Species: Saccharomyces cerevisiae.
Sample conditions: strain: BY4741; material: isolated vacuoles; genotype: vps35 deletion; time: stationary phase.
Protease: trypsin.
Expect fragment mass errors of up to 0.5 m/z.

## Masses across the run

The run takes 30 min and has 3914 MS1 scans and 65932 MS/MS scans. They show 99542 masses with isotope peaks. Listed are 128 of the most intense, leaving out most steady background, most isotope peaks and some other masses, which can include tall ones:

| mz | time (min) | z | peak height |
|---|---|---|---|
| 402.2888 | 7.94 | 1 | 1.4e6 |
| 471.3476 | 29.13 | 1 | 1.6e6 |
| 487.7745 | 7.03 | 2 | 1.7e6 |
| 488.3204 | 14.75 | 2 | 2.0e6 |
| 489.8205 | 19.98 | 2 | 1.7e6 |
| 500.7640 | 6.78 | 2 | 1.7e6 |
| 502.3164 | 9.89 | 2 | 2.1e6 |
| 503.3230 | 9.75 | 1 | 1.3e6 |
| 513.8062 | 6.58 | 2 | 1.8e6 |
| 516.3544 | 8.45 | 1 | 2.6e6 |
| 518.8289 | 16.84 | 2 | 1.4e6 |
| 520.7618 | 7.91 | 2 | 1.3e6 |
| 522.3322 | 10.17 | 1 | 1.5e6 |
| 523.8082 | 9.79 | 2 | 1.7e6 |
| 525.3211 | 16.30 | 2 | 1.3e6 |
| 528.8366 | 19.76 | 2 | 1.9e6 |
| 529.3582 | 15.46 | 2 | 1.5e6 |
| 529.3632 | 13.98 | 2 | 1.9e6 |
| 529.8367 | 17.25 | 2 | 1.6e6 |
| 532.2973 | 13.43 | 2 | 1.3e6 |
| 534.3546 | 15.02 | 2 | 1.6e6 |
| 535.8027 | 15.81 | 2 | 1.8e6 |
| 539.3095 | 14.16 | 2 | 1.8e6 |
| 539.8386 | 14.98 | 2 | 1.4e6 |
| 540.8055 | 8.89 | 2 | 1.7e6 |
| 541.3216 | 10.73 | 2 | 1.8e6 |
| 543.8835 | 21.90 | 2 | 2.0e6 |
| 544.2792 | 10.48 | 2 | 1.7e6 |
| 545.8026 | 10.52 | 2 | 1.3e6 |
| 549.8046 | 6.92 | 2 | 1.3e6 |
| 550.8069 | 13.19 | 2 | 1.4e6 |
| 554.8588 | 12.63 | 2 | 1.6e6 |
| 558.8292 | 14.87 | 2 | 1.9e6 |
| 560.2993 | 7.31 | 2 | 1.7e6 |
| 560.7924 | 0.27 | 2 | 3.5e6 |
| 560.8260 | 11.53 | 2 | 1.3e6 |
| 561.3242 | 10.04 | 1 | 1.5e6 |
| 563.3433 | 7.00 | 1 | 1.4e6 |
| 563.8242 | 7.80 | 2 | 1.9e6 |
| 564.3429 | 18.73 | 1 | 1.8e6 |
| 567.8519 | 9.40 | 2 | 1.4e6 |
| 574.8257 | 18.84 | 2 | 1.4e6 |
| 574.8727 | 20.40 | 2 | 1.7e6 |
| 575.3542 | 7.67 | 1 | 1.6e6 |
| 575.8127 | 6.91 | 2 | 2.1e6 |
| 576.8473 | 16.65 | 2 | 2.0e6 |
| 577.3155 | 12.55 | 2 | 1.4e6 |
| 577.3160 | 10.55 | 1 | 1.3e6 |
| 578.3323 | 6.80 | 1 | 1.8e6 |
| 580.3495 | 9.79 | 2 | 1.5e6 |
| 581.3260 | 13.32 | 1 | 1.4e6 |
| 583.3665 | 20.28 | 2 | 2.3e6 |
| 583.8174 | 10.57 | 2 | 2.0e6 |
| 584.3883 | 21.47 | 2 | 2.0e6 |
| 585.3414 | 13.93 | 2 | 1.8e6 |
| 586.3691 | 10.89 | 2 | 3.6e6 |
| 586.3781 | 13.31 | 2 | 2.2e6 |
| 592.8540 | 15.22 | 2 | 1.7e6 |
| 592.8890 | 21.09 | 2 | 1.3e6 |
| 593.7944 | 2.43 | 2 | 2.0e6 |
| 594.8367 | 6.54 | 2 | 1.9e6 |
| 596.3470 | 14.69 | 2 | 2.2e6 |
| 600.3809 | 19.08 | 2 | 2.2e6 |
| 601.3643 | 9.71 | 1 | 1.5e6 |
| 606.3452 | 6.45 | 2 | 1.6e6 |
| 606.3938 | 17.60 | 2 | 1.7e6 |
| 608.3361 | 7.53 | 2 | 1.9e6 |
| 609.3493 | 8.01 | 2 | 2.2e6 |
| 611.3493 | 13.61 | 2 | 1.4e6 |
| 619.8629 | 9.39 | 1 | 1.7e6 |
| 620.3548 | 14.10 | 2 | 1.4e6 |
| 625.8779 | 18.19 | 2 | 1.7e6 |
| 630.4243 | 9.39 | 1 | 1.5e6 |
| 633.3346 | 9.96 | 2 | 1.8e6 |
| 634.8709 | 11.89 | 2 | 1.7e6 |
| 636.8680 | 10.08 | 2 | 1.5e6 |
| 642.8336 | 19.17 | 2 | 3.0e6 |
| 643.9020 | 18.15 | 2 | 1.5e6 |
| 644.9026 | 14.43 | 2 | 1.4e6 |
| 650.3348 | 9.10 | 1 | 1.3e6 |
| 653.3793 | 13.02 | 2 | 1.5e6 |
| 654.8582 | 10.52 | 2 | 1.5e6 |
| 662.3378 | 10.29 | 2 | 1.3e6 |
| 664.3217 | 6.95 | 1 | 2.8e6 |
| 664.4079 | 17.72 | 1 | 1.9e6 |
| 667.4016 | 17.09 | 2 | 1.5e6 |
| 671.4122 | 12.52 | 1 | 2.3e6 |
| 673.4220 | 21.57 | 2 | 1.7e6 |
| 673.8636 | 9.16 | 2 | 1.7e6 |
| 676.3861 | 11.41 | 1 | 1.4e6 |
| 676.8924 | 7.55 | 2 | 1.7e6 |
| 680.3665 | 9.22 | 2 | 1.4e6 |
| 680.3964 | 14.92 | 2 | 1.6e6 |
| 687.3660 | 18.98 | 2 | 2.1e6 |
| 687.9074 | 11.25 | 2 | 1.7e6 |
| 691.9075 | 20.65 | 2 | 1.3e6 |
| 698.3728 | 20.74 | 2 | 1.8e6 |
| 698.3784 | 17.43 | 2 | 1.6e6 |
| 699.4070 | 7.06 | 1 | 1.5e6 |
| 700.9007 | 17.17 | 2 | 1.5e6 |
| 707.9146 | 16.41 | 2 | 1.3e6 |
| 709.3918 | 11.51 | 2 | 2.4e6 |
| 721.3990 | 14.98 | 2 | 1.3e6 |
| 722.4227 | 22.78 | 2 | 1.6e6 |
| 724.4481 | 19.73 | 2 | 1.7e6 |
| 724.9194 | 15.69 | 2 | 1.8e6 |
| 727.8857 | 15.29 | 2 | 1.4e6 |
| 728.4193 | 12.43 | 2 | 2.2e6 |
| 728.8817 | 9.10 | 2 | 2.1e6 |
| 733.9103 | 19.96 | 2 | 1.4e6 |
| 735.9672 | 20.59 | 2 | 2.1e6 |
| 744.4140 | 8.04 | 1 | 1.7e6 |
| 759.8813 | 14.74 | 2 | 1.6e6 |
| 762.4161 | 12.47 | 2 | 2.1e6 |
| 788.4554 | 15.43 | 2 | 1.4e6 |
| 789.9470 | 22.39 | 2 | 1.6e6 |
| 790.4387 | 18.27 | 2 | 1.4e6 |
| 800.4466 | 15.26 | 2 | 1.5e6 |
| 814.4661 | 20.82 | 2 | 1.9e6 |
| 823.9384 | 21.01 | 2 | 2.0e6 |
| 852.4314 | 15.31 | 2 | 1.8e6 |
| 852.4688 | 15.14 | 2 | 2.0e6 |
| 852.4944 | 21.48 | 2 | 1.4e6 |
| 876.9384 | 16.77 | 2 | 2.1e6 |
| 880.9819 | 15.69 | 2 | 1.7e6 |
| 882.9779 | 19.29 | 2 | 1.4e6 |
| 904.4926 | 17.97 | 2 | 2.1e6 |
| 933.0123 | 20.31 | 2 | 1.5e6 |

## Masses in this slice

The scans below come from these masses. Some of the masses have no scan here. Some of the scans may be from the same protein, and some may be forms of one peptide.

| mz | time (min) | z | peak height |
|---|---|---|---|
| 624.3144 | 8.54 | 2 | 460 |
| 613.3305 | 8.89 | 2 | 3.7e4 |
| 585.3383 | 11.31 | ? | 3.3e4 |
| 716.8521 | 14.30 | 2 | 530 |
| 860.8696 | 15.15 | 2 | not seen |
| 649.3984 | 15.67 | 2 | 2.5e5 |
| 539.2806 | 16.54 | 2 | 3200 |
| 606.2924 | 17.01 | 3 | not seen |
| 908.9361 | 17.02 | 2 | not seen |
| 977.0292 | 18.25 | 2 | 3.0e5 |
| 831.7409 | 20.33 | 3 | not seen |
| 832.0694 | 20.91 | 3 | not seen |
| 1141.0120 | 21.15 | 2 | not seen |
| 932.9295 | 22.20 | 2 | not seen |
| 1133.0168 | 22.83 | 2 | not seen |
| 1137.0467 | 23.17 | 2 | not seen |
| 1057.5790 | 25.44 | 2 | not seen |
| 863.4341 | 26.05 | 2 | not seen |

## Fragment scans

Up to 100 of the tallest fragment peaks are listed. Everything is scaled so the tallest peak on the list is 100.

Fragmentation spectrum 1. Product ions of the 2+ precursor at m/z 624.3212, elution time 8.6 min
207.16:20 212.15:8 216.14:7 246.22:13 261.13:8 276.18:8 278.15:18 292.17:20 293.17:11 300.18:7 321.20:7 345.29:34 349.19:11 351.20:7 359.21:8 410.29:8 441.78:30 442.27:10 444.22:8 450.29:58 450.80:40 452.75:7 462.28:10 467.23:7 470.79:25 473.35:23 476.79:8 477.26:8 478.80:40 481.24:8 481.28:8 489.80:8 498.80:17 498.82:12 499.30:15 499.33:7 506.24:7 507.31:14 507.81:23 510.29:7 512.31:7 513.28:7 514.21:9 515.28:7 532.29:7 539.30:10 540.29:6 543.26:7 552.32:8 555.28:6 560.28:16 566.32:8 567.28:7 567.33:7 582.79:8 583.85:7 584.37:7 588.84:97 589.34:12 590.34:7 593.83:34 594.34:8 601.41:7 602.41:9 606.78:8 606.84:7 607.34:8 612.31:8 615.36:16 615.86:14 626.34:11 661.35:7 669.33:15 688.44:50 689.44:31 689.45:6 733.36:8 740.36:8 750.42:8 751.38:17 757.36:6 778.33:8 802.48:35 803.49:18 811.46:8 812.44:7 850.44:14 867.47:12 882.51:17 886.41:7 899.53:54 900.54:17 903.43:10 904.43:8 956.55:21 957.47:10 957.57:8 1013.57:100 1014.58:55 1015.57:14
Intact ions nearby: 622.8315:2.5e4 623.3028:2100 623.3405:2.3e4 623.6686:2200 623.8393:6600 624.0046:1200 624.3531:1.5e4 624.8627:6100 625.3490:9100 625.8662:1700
Candidate sequences:
- AYGGPNSQQVVK, probability 0.99
From: Dipeptidyl aminopeptidase B (DAP2, P18962)
Marked peaks: y_2 at 246.22 | y_3 at 345.29 | y_4 at 473.35 | y_5 at 601.41 | y_6 at 688.44 | y_7 at 802.48 | y_8 at 899.53 | y_8++ at 450.29 | y_9 at 956.55 | y_9++ at 478.80 | y_10 at 1013.57 | y_10++ at 507.31 | y_11++ at 588.84 | b_3 at 292.17 | b_4 at 349.19 | b_6 at 560.28 | b_9 at 903.43 | y_5-NH3 at 584.37 | y_8-NH3 at 882.51 | b_6-NH3 at 543.26 | b_8-H2O at 757.36 | b_9-NH3 at 886.41 | a_2 at 207.16 | a_4 at 321.20 | a_6 at 532.29 | p-H2O++ at 615.36 | y_7 13C at 803.49 | y_8 13C at 900.54 | y_9 13C at 957.47 | y_10 13C at 1014.58

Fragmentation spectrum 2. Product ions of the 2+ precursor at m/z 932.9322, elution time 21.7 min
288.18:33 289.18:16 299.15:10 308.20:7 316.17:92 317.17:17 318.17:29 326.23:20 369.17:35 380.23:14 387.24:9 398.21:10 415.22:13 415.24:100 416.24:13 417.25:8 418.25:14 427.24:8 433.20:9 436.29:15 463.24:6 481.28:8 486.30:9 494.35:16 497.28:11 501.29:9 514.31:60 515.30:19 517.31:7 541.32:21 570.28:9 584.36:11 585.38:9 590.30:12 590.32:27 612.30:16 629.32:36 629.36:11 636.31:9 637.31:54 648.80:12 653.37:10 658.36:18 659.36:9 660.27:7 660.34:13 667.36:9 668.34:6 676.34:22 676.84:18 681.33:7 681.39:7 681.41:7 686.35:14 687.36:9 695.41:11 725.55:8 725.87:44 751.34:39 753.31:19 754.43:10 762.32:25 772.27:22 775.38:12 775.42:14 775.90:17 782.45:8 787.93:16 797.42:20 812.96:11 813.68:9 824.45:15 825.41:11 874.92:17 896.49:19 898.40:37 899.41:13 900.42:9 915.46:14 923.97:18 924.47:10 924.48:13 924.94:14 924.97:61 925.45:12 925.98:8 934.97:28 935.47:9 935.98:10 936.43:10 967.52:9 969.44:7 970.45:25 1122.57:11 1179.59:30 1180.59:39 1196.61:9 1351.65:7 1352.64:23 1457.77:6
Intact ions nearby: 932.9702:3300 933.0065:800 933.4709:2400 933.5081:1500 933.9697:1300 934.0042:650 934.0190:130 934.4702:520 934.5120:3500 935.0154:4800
Candidate sequences:
- WEVVN[Deamidated]GPLAFDSMENR, probability 0.99
From: Dipeptidyl aminopeptidase B (DAP2, P18962)
Marked peaks: y_2 at 289.18 | y_3 at 418.25 | y_5 at 636.31 | y_6 at 751.34 | y_7 at 898.40 | y_8 at 969.44 | y_10 at 1179.59 | y_10++ at 590.32 | y_12 at 1351.65 | y_12++ at 676.34 | y_13++ at 725.87 | y_14++ at 775.42 | b_2 at 316.17 | b_3 at 415.24 | b_4 at 514.31 | b_5 at 629.32 | b_6 at 686.35 | b_8 at 896.49 | b_9 at 967.52 | b_5-NH3 at 612.30 | a_2 at 288.18 | a_3 at 387.24 | a_4 at 486.30 | a_6 at 658.36 | p-H2O++ at 923.97 | b_3 13C at 416.24 | b_4 13C at 515.30 | y_7 13C at 899.41

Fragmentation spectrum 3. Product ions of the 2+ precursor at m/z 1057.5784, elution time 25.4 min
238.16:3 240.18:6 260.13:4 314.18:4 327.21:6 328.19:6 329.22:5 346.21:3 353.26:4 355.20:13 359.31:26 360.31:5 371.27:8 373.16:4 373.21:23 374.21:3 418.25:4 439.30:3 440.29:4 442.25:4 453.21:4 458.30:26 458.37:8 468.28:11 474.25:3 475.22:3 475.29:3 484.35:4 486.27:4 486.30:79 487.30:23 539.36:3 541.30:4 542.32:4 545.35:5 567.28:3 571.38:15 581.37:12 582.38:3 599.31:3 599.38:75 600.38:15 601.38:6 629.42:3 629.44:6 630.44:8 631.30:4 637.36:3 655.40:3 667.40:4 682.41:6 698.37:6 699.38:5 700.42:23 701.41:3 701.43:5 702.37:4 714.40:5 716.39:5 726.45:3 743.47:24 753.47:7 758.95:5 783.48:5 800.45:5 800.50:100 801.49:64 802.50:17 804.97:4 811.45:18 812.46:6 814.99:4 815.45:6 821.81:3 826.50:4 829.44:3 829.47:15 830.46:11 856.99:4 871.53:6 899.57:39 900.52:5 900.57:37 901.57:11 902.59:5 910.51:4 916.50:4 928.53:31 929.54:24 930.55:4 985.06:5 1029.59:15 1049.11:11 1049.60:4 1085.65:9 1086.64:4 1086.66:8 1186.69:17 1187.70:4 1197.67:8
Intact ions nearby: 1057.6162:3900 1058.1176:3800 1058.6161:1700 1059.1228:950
Candidate sequences:
- DGSLLITEVTWVGNGNVLVK, probability 0.99
From: Dipeptidyl aminopeptidase B (DAP2, P18962)
Marked peaks: y_3 at 359.31 | y_6 at 629.44 | y_7 at 743.47 | y_8 at 800.50 | y_9 at 899.57 | y_10 at 1085.65 | y_11 at 1186.69 | b_3 at 260.13 | b_4 at 373.21 | b_5 at 486.30 | b_6 at 599.38 | b_7 at 700.42 | b_8 at 829.47 | b_9 at 928.53 | b_10 at 1029.59 | y_7-NH3 at 726.45 | y_8-NH3 at 783.48 | b_4-H2O at 355.20 | b_5-H2O at 468.28 | b_6-H2O at 581.37 | b_7-H2O at 682.41 | b_8-H2O at 811.45 | b_9-H2O at 910.51 | b_11-H2O at 1197.67 | a_6 at 571.38 | y_4 or a_5 at 458.30 | y_3 13C at 360.31 | b_4 13C at 374.21 | b_5 13C at 487.30 | b_6 13C at 600.38 | b_7 13C at 701.41 | y_8 13C at 801.49 | b_9 13C at 929.54 | y_10 13C at 1086.64

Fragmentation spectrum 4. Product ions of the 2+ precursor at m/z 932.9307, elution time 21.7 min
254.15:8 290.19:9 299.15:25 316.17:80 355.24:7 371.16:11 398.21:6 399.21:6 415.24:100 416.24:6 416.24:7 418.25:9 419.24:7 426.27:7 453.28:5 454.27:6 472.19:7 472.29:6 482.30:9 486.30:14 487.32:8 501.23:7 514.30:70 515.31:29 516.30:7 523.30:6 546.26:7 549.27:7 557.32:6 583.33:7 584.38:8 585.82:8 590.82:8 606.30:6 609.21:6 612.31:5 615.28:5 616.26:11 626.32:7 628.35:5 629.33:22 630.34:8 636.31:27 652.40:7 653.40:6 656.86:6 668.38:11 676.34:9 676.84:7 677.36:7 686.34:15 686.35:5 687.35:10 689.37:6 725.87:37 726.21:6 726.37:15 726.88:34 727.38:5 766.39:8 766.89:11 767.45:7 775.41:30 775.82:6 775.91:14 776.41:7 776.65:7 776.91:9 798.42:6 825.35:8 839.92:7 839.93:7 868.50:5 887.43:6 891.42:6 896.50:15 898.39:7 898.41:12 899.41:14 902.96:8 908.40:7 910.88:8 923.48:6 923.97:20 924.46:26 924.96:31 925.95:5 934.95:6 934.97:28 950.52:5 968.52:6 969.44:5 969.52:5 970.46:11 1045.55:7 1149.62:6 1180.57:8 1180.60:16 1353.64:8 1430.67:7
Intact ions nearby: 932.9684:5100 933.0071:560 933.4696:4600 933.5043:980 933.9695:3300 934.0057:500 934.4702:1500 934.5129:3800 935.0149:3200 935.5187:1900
The same precursor as scan 2 and at about the same time. The peaks in common include scan 2's b_6, b_8, y_3, y_5, y_7, y_12++, y_13++ and y_14++.
Candidate sequences:
- WEVVN[Deamidated]GPLAFDSMENR, probability 0.95
From: Dipeptidyl aminopeptidase B (DAP2, P18962)
Marked peaks: y_3 at 418.25 | y_4 at 549.27 | y_5 at 636.31 | y_7 at 898.41 | y_12++ at 676.34 | y_13++ at 725.87 | y_14++ at 775.41 | y_15++ at 839.92 | b_2 at 316.17 | b_3 at 415.24 | b_4 at 514.30 | b_5 at 629.33 | b_6 at 686.34 | b_8 at 896.50 | b_2-NH3 at 299.15 | b_5-NH3 at 612.31 | b_6-H2O at 668.38 | b_7-NH3 at 766.39 | b_9-NH3 at 950.52 | b_13-NH3 at 1430.67 | a_4 at 486.30 | a_8 at 868.50 | p-H2O++ at 923.97 | b_3 13C at 416.24 | b_4 13C at 515.31 | b_5 13C at 630.34

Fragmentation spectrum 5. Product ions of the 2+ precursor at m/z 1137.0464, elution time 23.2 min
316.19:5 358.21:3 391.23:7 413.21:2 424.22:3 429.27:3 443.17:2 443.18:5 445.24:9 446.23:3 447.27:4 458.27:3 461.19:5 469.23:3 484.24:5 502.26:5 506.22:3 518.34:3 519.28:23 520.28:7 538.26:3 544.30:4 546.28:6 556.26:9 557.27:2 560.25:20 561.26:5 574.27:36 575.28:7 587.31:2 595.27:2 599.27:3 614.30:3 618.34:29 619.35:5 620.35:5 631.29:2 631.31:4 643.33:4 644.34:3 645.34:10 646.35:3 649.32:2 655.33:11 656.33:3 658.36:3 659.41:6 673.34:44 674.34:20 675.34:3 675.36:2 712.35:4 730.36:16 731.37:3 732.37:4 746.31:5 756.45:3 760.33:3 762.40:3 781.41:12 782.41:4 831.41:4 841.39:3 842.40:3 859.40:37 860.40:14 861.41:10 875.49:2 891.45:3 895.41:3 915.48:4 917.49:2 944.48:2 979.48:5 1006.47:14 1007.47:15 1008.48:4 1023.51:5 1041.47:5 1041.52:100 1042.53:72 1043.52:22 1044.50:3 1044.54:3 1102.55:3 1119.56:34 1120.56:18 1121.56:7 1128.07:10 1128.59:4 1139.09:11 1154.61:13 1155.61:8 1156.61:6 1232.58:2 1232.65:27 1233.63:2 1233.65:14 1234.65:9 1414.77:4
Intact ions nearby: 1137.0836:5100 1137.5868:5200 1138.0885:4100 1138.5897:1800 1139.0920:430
Candidate sequences:
- IDESEVGEFIIPYYVQDEK, probability 0.99
From: Dipeptidyl aminopeptidase B (DAP2, P18962)
Marked peaks: y_3 at 391.23 | y_4 at 519.28 | y_5 at 618.34 | y_6 at 781.41 | y_7 at 944.48 | y_8 at 1041.52 | y_9 at 1154.61 | y_11 at 1414.77 | b_3 at 358.21 | b_4 at 445.24 | b_5 at 574.27 | b_6 at 673.34 | b_7 at 730.36 | b_8 at 859.40 | b_9 at 1006.47 | b_10 at 1119.56 | b_11 at 1232.65 | y_4-NH3 at 502.26 | b_5-H2O at 556.26 | b_6-H2O at 655.33 | b_7-H2O at 712.35 | b_8-H2O at 841.39 | a_5 at 546.28 | a_6 at 645.34 | a_8 at 831.41 | p-H2O++ at 1128.07 | b_4 13C at 446.23 | y_4 13C at 520.28 | b_5 13C at 575.28 | y_5 13C at 619.35 | b_6 13C at 674.34 | b_7 13C at 731.37 | y_6 13C at 782.41 | b_8 13C at 860.40 | y_8 13C at 1042.53 | b_10 13C at 1120.56 | y_9 13C at 1155.61 | b_11 13C at 1233.63

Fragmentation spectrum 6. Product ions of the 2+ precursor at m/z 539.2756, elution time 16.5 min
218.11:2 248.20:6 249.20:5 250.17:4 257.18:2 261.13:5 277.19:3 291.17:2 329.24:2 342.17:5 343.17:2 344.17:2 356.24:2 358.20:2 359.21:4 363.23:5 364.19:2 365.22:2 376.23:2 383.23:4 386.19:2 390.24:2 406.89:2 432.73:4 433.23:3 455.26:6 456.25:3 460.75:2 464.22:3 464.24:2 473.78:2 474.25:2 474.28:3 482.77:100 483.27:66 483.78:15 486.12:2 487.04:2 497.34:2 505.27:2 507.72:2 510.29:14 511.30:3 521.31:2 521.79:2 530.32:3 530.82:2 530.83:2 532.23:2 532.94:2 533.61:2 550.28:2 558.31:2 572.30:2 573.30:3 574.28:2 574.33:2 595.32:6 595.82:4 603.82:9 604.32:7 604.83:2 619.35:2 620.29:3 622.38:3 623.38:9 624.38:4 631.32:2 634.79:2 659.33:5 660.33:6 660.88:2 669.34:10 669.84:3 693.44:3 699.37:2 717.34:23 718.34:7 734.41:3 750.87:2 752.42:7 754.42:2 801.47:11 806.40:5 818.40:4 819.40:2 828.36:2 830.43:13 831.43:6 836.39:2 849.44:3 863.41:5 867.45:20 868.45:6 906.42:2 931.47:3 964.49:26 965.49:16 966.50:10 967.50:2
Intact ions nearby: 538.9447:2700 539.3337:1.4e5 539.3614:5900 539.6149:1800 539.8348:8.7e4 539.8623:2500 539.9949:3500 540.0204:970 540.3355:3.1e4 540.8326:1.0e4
Candidate sequences:
- IPDELFDTK, probability 0.99
From: Dipeptidyl aminopeptidase B (DAP2, P18962)
Marked peaks: y_2 at 248.20 | y_3 at 363.23 | y_4 at 510.29 | y_5 at 623.38 | y_6 at 752.42 | y_7 at 867.45 | y_8 at 964.49 | y_8++ at 482.77 | b_4 at 455.26 | b_7 at 830.43 | b_8 at 931.47 | y_6-H2O at 734.41 | y_7-H2O at 849.44 | y_3 13C at 364.19 | y_4 13C at 511.30 | y_5 13C at 624.38 | b_7 13C at 831.43 | y_7 13C at 868.45 | y_8 13C at 965.49

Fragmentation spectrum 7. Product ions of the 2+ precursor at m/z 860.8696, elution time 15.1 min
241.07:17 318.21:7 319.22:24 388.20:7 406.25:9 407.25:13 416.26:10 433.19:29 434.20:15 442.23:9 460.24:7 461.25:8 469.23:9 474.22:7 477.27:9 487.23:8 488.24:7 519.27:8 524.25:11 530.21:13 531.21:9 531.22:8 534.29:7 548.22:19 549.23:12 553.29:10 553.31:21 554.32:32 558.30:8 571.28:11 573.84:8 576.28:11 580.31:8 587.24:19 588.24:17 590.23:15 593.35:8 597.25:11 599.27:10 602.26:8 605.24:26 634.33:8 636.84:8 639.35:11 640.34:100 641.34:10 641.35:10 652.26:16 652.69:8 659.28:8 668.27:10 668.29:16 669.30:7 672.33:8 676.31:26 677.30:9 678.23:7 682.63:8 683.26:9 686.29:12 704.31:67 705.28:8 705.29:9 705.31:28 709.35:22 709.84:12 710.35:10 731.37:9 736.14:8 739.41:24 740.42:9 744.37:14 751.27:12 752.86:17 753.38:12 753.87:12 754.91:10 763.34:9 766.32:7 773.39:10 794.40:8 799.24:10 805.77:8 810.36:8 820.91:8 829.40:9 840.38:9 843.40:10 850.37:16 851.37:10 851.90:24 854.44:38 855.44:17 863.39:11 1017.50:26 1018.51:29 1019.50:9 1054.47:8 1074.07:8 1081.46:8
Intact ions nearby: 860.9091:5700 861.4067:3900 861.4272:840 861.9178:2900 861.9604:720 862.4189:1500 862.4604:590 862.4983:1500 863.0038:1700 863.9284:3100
Candidate sequences:
- DTSEDGVYDVSFSSGR, probability 0.99
From: Dipeptidyl aminopeptidase B (DAP2, P18962)
Marked peaks: y_3 at 319.22 | y_4 at 406.25 | y_5 at 553.31 | y_6 at 640.34 | y_7 at 739.41 | y_8 at 854.44 | y_9 at 1017.50 | y_13++ at 709.35 | b_4 at 433.19 | b_5 at 548.22 | b_6 at 605.24 | b_7 at 704.31 | b_10 at 1081.46 | y_4-H2O at 388.20 | y_15-H2O++ at 794.40 | b_5-H2O at 530.21 | b_6-H2O at 587.24 | b_7-H2O at 686.29 | a_7 at 676.31 | p-H2O++ at 851.90 | y_6 13C at 641.34 | b_7 13C at 705.28 | y_7 13C at 740.42 | y_8 13C at 855.44

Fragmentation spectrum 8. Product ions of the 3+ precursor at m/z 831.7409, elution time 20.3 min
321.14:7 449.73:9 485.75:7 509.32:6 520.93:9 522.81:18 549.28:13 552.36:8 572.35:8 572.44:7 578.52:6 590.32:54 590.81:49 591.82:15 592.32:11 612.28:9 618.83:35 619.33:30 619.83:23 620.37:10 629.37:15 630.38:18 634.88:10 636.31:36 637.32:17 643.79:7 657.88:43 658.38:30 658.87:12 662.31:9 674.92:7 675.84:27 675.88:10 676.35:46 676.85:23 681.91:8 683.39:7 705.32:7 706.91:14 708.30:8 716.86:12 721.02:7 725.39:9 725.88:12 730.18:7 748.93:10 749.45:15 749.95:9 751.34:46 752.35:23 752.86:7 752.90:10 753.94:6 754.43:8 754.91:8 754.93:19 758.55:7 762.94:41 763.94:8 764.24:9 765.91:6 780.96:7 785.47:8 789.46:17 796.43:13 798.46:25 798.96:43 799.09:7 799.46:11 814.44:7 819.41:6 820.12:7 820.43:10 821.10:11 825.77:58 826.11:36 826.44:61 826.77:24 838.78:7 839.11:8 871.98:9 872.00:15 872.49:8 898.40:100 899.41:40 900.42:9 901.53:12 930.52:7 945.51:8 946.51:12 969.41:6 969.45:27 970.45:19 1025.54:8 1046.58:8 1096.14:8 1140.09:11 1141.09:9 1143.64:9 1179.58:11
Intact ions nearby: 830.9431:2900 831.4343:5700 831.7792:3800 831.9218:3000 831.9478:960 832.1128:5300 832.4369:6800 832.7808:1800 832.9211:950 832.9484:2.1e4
Compared with scan 2, the neutral mass is about 628.35 Da heavier. The peaks in common include that scan's y_5, y_6, y_7, y_8, y_10, y_10++, y_12++ and y_13++.
Candidate sequences:
- TLTEGKWEVVNGPLAFDSMENR, probability 0.99
From: Dipeptidyl aminopeptidase B (DAP2, P18962)
Marked peaks: y_4 at 549.28 | y_5 at 636.31 | y_6 at 751.34 | y_7 at 898.40 | y_7++ at 449.73 | y_8 at 969.45 | y_10 at 1179.58 | y_10++ at 590.32 | y_11++ at 618.83 | y_12++ at 675.84 | y_13++ at 725.39 | y_20++ at 1140.09 | b_6 at 630.38 | b_8 at 945.51 | b_9++ at 522.81 | b_10 at 1143.64 | b_10++ at 572.35 | b_11++ at 629.37 | b_12++ at 657.88 | b_14++ at 762.94 | b_16++ at 872.00 | b_6-H2O at 612.28 | p-H2O+++ at 825.77 | y_5 13C at 637.32 | y_6 13C at 752.35 | y_7 13C at 899.41 | y_8 13C at 970.45

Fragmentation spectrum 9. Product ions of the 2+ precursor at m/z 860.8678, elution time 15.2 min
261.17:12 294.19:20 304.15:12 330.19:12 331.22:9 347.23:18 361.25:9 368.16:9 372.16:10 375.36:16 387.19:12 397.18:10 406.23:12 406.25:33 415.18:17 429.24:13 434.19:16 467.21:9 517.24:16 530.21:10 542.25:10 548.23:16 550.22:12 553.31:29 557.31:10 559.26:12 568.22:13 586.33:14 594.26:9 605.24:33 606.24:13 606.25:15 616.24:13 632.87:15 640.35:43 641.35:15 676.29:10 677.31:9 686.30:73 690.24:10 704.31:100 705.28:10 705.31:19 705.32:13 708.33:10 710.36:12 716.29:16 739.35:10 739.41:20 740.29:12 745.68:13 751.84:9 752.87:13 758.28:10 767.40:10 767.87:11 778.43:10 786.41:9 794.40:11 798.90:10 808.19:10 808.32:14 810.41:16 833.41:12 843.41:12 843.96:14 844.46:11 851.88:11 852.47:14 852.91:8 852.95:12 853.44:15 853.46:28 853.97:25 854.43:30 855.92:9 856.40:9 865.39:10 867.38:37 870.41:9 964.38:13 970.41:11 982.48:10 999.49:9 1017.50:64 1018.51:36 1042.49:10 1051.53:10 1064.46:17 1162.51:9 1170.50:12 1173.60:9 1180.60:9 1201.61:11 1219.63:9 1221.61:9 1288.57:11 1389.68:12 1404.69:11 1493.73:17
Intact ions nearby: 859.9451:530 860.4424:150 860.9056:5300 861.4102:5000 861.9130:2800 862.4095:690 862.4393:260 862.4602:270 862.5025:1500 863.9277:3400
Same precursor as scan 7 and at about the same time. Shared peaks include scan 7's b_6, b_7, y_4, y_5, y_6, y_7, y_8 and y_9.
Candidate sequences:
- DTSEDGVYDVSFSSGR, probability 0.99
From: Dipeptidyl aminopeptidase B (DAP2, P18962)
Marked peaks: y_4 at 406.25 | y_5 at 553.31 | y_6 at 640.35 | y_7 at 739.41 | y_8 at 854.43 | y_9 at 1017.50 | y_11 at 1173.60 | y_12 at 1288.57 | y_14++ at 752.87 | b_3 at 304.15 | b_5 at 548.23 | b_6 at 605.24 | b_7 at 704.31 | b_8 at 867.38 | b_9 at 982.48 | y_9-H2O at 999.49 | b_4-H2O at 415.18 | b_5-H2O at 530.21 | b_7-H2O at 686.30 | b_9-H2O at 964.38 | a_7 at 676.29 | p-H2O++ at 851.88 | b_6 13C at 606.24 | y_6 13C at 641.35 | b_7 13C at 705.28 | y_7 13C at 740.29 | y_9 13C at 1018.51

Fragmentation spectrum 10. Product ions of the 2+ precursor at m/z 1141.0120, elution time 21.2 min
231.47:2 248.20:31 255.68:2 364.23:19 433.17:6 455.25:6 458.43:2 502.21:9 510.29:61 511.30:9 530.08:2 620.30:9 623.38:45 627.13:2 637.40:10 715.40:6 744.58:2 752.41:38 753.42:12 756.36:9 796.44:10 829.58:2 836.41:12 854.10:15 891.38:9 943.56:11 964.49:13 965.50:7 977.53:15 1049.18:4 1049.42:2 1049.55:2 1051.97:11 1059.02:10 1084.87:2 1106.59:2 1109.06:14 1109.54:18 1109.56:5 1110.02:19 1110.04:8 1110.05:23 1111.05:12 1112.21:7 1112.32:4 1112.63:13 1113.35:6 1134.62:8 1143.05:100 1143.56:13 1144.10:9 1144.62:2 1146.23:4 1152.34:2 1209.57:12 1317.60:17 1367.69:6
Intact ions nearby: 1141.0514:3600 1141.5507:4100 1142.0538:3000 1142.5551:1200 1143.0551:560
Against scan 6, the neutral mass is about 1203.47 Da heavier. Recurring here: that scan's y_2, y_4, y_5, y_6 and y_8.
Candidate sequences:
- [Acetyl]-M[Oxidation]EGGEEEVERIPDELFDTK, probability 0.90
From: Dipeptidyl aminopeptidase B (DAP2, P18962)
Marked peaks: y_2 at 248.20 | y_4 at 510.29 | y_5 at 623.38 | y_6 at 752.41 | y_8 at 964.49 | b_4 at 433.17 | b_11 at 1317.60 | a_8 at 891.38 | y_4 13C at 511.30 | y_6 13C at 753.42 | y_8 13C at 965.50

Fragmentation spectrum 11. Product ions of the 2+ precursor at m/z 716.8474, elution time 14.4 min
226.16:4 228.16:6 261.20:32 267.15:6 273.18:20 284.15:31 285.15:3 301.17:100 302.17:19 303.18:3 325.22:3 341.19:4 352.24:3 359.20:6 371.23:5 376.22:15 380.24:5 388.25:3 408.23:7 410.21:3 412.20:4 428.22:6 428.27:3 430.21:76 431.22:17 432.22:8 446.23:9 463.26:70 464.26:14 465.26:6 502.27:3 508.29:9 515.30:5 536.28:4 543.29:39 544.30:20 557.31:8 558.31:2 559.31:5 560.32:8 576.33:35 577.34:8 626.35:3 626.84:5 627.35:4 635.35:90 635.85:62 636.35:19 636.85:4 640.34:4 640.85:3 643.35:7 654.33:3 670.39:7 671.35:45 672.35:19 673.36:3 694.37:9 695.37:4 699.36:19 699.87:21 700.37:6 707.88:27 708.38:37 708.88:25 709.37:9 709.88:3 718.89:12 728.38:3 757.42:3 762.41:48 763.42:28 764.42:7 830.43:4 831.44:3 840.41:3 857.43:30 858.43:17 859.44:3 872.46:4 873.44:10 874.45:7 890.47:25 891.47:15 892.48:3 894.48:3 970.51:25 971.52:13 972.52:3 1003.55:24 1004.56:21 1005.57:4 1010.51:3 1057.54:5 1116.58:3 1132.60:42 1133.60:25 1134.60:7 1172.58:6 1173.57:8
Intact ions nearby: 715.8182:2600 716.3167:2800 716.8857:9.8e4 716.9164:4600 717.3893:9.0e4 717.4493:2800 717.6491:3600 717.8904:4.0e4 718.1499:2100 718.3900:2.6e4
Candidate sequences:
- YHELQWISDNK, probability 0.99
From: Dipeptidyl aminopeptidase B (DAP2, P18962)
Marked peaks: y_2 at 261.20 | y_3 at 376.22 | y_4 at 463.26 | y_5 at 576.33 | y_6 at 762.41 | y_7 at 890.47 | y_8 at 1003.55 | y_8++ at 502.27 | y_9 at 1132.60 | y_10++ at 635.35 | b_2 at 301.17 | b_3 at 430.21 | b_4 at 543.29 | b_5 at 671.35 | b_6 at 857.43 | b_7 at 970.51 | b_8 at 1057.54 | b_9 at 1172.58 | y_3-NH3 at 359.20 | y_5-NH3 at 559.31 | y_7-H2O at 872.46 | y_7-NH3 at 873.44 | b_3-H2O at 412.20 | b_5-NH3 at 654.33 | b_6-NH3 at 840.41 | a_2 at 273.18 | a_4 at 515.30 | a_5 at 643.35 | p-H2O++ at 707.88 | b_3 13C at 431.22 | y_4 13C at 464.26 | y_5 13C at 577.34 | b_5 13C at 672.35 | y_6 13C at 763.42 | b_6 13C at 858.43 | y_7-NH3 13C at 874.45 | y_7 13C at 891.47 | b_7 13C at 971.52 | y_9 13C at 1133.60

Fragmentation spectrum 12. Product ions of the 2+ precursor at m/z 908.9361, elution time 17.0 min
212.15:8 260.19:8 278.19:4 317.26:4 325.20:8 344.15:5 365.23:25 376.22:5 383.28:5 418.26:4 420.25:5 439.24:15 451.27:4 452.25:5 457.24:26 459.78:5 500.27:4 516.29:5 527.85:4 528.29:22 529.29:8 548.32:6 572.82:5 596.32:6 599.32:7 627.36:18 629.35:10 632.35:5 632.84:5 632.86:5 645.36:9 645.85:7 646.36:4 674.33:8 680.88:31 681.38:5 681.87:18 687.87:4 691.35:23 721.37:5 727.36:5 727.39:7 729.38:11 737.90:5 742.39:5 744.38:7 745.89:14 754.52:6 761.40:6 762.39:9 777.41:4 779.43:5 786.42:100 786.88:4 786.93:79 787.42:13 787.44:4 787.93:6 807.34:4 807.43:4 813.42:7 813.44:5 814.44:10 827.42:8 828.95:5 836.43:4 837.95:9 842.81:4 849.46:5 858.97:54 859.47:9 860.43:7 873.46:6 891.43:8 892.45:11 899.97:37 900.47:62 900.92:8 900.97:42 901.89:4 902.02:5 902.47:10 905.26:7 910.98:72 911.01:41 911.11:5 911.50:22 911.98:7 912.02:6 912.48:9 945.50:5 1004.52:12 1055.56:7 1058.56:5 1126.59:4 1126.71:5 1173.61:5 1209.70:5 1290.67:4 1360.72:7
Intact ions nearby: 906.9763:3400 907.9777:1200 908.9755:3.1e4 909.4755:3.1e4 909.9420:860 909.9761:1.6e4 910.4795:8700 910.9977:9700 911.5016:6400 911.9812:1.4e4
Candidate sequences:
- SGTPNPHAELWVYSMK, probability 0.99
From: Dipeptidyl aminopeptidase B (DAP2, P18962)
Marked peaks: y_2 at 278.19 | y_3 at 365.23 | y_4 at 528.29 | y_5 at 627.36 | y_6 at 813.42 | y_8 at 1055.56 | y_9 at 1126.71 | y_10++ at 632.35 | y_11 at 1360.72 | y_11++ at 680.88 | y_12++ at 737.90 | y_13++ at 786.42 | b_5 at 457.24 | b_7 at 691.35 | b_8 at 762.39 | b_9 at 891.43 | b_10 at 1004.52 | b_12++ at 645.36 | y_2-H2O at 260.19 | b_4-H2O at 325.20 | b_5-H2O at 439.24 | b_7-NH3 at 674.33 | b_8-H2O at 744.38 | b_9-H2O at 873.46 | b_11-NH3 at 1173.61 | p-H2O++ at 899.97 | y_4 13C at 529.29

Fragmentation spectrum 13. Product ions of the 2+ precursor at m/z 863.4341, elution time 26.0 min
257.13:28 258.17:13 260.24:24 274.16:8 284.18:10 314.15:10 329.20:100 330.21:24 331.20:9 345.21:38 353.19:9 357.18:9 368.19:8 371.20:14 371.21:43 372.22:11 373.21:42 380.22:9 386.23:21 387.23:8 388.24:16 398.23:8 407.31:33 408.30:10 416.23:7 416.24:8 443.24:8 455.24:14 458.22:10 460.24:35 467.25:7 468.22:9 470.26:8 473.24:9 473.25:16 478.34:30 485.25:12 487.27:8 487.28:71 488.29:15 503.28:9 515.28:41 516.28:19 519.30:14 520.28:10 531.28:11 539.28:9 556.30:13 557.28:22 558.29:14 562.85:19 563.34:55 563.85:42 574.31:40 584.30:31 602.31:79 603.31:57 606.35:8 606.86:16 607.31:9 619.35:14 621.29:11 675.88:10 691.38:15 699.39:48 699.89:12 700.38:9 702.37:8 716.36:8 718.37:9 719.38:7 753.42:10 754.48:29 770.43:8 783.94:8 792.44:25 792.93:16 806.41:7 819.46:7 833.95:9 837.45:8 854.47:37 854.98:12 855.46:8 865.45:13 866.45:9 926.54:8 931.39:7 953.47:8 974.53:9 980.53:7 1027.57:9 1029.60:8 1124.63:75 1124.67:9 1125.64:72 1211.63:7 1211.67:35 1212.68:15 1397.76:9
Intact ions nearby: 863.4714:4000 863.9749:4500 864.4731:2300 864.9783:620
Candidate sequences:
- AAWWSPTGDYLAFLK, probability 0.99
From: Dipeptidyl aminopeptidase B (DAP2, P18962)
Marked peaks: y_2 at 260.24 | y_3 at 407.31 | y_4 at 478.34 | y_6 at 754.48 | y_8 at 926.54 | y_9 at 1027.57 | y_10 at 1124.63 | y_10++ at 562.85 | y_11 at 1211.67 | y_11++ at 606.35 | y_12 at 1397.76 | y_13++ at 792.44 | b_3 at 329.20 | b_4 at 515.28 | b_5 at 602.31 | b_6 at 699.39 | y_4-H2O at 460.24 | b_5-H2O at 584.30 | a_4 at 487.28 | p-H2O++ at 854.47 | y_3 13C at 408.30 | b_4 13C at 516.28 | y_11 13C at 1212.68

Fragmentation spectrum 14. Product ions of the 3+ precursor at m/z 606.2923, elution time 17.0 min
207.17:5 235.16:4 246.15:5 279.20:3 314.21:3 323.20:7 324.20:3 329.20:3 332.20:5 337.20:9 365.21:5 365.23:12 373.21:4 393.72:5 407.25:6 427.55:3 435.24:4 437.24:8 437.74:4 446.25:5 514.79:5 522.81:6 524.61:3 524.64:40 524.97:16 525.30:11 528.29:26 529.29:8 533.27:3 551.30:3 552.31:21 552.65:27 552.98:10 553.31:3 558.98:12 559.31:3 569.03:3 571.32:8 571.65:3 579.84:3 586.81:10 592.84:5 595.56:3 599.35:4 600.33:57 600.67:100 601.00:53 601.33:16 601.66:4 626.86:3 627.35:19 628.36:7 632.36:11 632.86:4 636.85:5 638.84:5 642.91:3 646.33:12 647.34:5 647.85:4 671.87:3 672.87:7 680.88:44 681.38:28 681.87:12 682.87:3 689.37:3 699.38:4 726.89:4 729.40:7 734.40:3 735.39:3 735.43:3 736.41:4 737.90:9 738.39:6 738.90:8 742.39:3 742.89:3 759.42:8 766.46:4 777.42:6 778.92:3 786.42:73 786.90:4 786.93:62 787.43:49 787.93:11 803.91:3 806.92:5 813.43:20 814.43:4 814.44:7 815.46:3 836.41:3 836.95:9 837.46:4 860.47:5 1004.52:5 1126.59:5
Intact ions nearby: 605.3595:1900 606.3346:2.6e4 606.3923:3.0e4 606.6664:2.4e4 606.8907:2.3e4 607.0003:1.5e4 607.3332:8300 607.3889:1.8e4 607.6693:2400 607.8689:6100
The same neutral mass as scan 12, at another charge and at about the same time. Recurring here: scan 12's y_4, y_5, y_6, y_9, y_10++, y_11++, y_12++ and y_13++.
Candidate sequences:
- SGTPNPHAELWVYSMK, probability 0.99
From: Dipeptidyl aminopeptidase B (DAP2, P18962)
Marked peaks: y_3 at 365.23 | y_4 at 528.29 | y_5 at 627.35 | y_6 at 813.43 | y_9 at 1126.59 | y_10++ at 632.36 | y_11++ at 680.88 | y_12++ at 737.90 | y_13++ at 786.42 | y_13+++ at 524.64 | y_14++ at 836.95 | b_3 at 246.15 | b_10 at 1004.52 | b_9-H2O++ at 437.24 | b_11-H2O++ at 586.81 | p-H2O+++ at 600.67 | y_4 13C at 529.29 | y_5 13C at 628.36 | y_6 13C at 814.43

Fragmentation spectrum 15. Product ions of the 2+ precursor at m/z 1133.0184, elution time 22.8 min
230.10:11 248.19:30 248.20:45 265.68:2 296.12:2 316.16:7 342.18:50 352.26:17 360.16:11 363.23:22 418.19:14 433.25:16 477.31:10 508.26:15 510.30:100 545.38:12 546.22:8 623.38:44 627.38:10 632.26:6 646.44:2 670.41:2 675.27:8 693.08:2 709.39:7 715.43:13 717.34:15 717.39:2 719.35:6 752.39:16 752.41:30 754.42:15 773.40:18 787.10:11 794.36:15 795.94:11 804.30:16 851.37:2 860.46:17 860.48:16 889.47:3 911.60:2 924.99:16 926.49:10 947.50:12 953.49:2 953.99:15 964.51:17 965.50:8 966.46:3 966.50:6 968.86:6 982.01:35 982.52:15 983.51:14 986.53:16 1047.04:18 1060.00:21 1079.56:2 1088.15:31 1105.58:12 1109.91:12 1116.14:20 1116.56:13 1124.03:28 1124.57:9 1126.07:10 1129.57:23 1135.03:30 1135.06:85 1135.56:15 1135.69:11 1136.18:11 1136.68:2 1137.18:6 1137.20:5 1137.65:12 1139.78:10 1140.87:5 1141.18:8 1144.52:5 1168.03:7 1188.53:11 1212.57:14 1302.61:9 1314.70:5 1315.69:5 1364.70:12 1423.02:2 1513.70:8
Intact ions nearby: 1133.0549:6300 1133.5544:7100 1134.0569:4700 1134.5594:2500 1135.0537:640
Relative to scan 10, this peptide measures about 15.99 Da lighter. Recurring here: scan 10's y_2, y_4, y_5, y_6 and y_8.
Candidate sequences:
- [Acetyl]-MEGGEEEVERIPDELFDTK, probability 0.99
From: Dipeptidyl aminopeptidase B (DAP2, P18962)
Marked peaks: y_2 at 248.20 | y_3 at 363.23 | y_4 at 510.30 | y_5 at 623.38 | y_6 at 752.41 | y_8 at 964.51 | y_13++ at 795.94 | y_14++ at 860.46 | y_15++ at 924.99 | y_16++ at 953.49 | y_17++ at 982.01 | b_3 at 360.16 | b_5 at 546.22 | b_6 at 675.27 | b_7 at 804.30 | b_10 at 1188.53 | b_13 at 1513.70 | b_18++ at 1060.00 | y_8-NH3 at 947.50 | b_3-H2O at 342.18 | p-H2O++ at 1124.03 | y_8 13C at 965.50

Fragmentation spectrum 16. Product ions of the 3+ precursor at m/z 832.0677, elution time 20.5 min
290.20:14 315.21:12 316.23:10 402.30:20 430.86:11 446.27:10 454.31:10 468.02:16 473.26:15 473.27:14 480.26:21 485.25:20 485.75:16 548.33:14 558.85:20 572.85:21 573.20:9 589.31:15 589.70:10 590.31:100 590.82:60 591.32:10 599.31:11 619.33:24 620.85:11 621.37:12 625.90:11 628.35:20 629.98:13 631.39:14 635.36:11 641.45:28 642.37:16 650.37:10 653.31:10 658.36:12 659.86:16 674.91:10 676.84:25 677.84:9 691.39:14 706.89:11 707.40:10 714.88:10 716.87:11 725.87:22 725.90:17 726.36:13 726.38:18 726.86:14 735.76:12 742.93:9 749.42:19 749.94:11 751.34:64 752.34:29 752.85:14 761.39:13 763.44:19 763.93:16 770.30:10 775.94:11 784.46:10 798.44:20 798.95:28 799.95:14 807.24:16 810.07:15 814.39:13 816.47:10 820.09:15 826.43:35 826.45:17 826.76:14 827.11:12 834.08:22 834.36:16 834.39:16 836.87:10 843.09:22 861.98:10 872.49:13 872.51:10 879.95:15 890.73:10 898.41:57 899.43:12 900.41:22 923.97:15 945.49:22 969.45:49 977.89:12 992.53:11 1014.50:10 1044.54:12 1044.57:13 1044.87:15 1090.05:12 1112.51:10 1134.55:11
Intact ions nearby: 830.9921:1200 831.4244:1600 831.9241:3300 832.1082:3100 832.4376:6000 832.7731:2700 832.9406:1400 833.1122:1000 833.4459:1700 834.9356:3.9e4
Compared with scan 8, this peptide measures about 0.98 Da heavier. The peaks in common include scan 8's b_12++, b_14++, b_16++, y_6, y_7, y_8, y_10++ and y_13++.
Candidate sequences:
- TLTEGKWEVVN[Deamidated]GPLAFDSMENR, probability 0.85
From: Dipeptidyl aminopeptidase B (DAP2, P18962)
Marked peaks: y_6 at 751.34 | y_7 at 898.41 | y_8 at 969.45 | y_10++ at 590.31 | y_13++ at 725.87 | y_19++ at 1090.05 | b_7 at 816.47 | b_8 at 945.49 | b_9 at 1044.57 | b_11++ at 629.98 | b_12++ at 658.36 | b_13++ at 706.89 | b_14++ at 763.44 | b_15++ at 798.95 | b_16++ at 872.49 | p-H2O+++ at 826.43 | y_6 13C at 752.34 | y_7 13C at 899.43

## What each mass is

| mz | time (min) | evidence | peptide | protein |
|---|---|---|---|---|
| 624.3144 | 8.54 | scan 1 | AYGGPNSQQVVK | DAP2 |
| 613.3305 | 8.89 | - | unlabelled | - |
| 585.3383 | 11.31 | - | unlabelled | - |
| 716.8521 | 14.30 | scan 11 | YHELQWISDNK | DAP2 |
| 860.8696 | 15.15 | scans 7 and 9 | DTSEDGVYDVSFSSGR | DAP2 |
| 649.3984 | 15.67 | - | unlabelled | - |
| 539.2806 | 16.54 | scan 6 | IPDELFDTK | DAP2 |
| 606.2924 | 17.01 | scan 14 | SGTPNPHAELWVYSMK | DAP2 |
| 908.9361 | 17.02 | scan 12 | SGTPNPHAELWVYSMK | DAP2 |
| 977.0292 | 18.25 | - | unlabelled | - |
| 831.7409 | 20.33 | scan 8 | TLTEGKWEVVNGPLAFDSMENR | DAP2 |
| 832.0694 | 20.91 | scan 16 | TLTEGKWEVVN[Deamidated]GPLAFDSMENR | DAP2 |
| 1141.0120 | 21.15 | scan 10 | [Acetyl]-M[Oxidation]EGGEEEVERIPDELFDTK | DAP2 |
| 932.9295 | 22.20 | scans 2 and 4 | WEVVN[Deamidated]GPLAFDSMENR | DAP2 |
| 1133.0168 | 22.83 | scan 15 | [Acetyl]-MEGGEEEVERIPDELFDTK | DAP2 |
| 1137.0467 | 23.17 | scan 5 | IDESEVGEFIIPYYVQDEK | DAP2 |
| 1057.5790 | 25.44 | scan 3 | DGSLLITEVTWVGNGNVLVK | DAP2 |
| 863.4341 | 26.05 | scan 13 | AAWWSPTGDYLAFLK | DAP2 |

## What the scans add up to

- Scans 1, 2, 3, 4, 5, 6, 7, 8, 9, 10, 11, 12, 13, 14, 15 and 16: 11 peptides of Dipeptidyl aminopeptidase B (DAP2, P18962). These scans cover residues 1-19, 86-96, 250-283, 297-312, 327-346, 427-448, 479-494 and 595-606 of its 818 residues.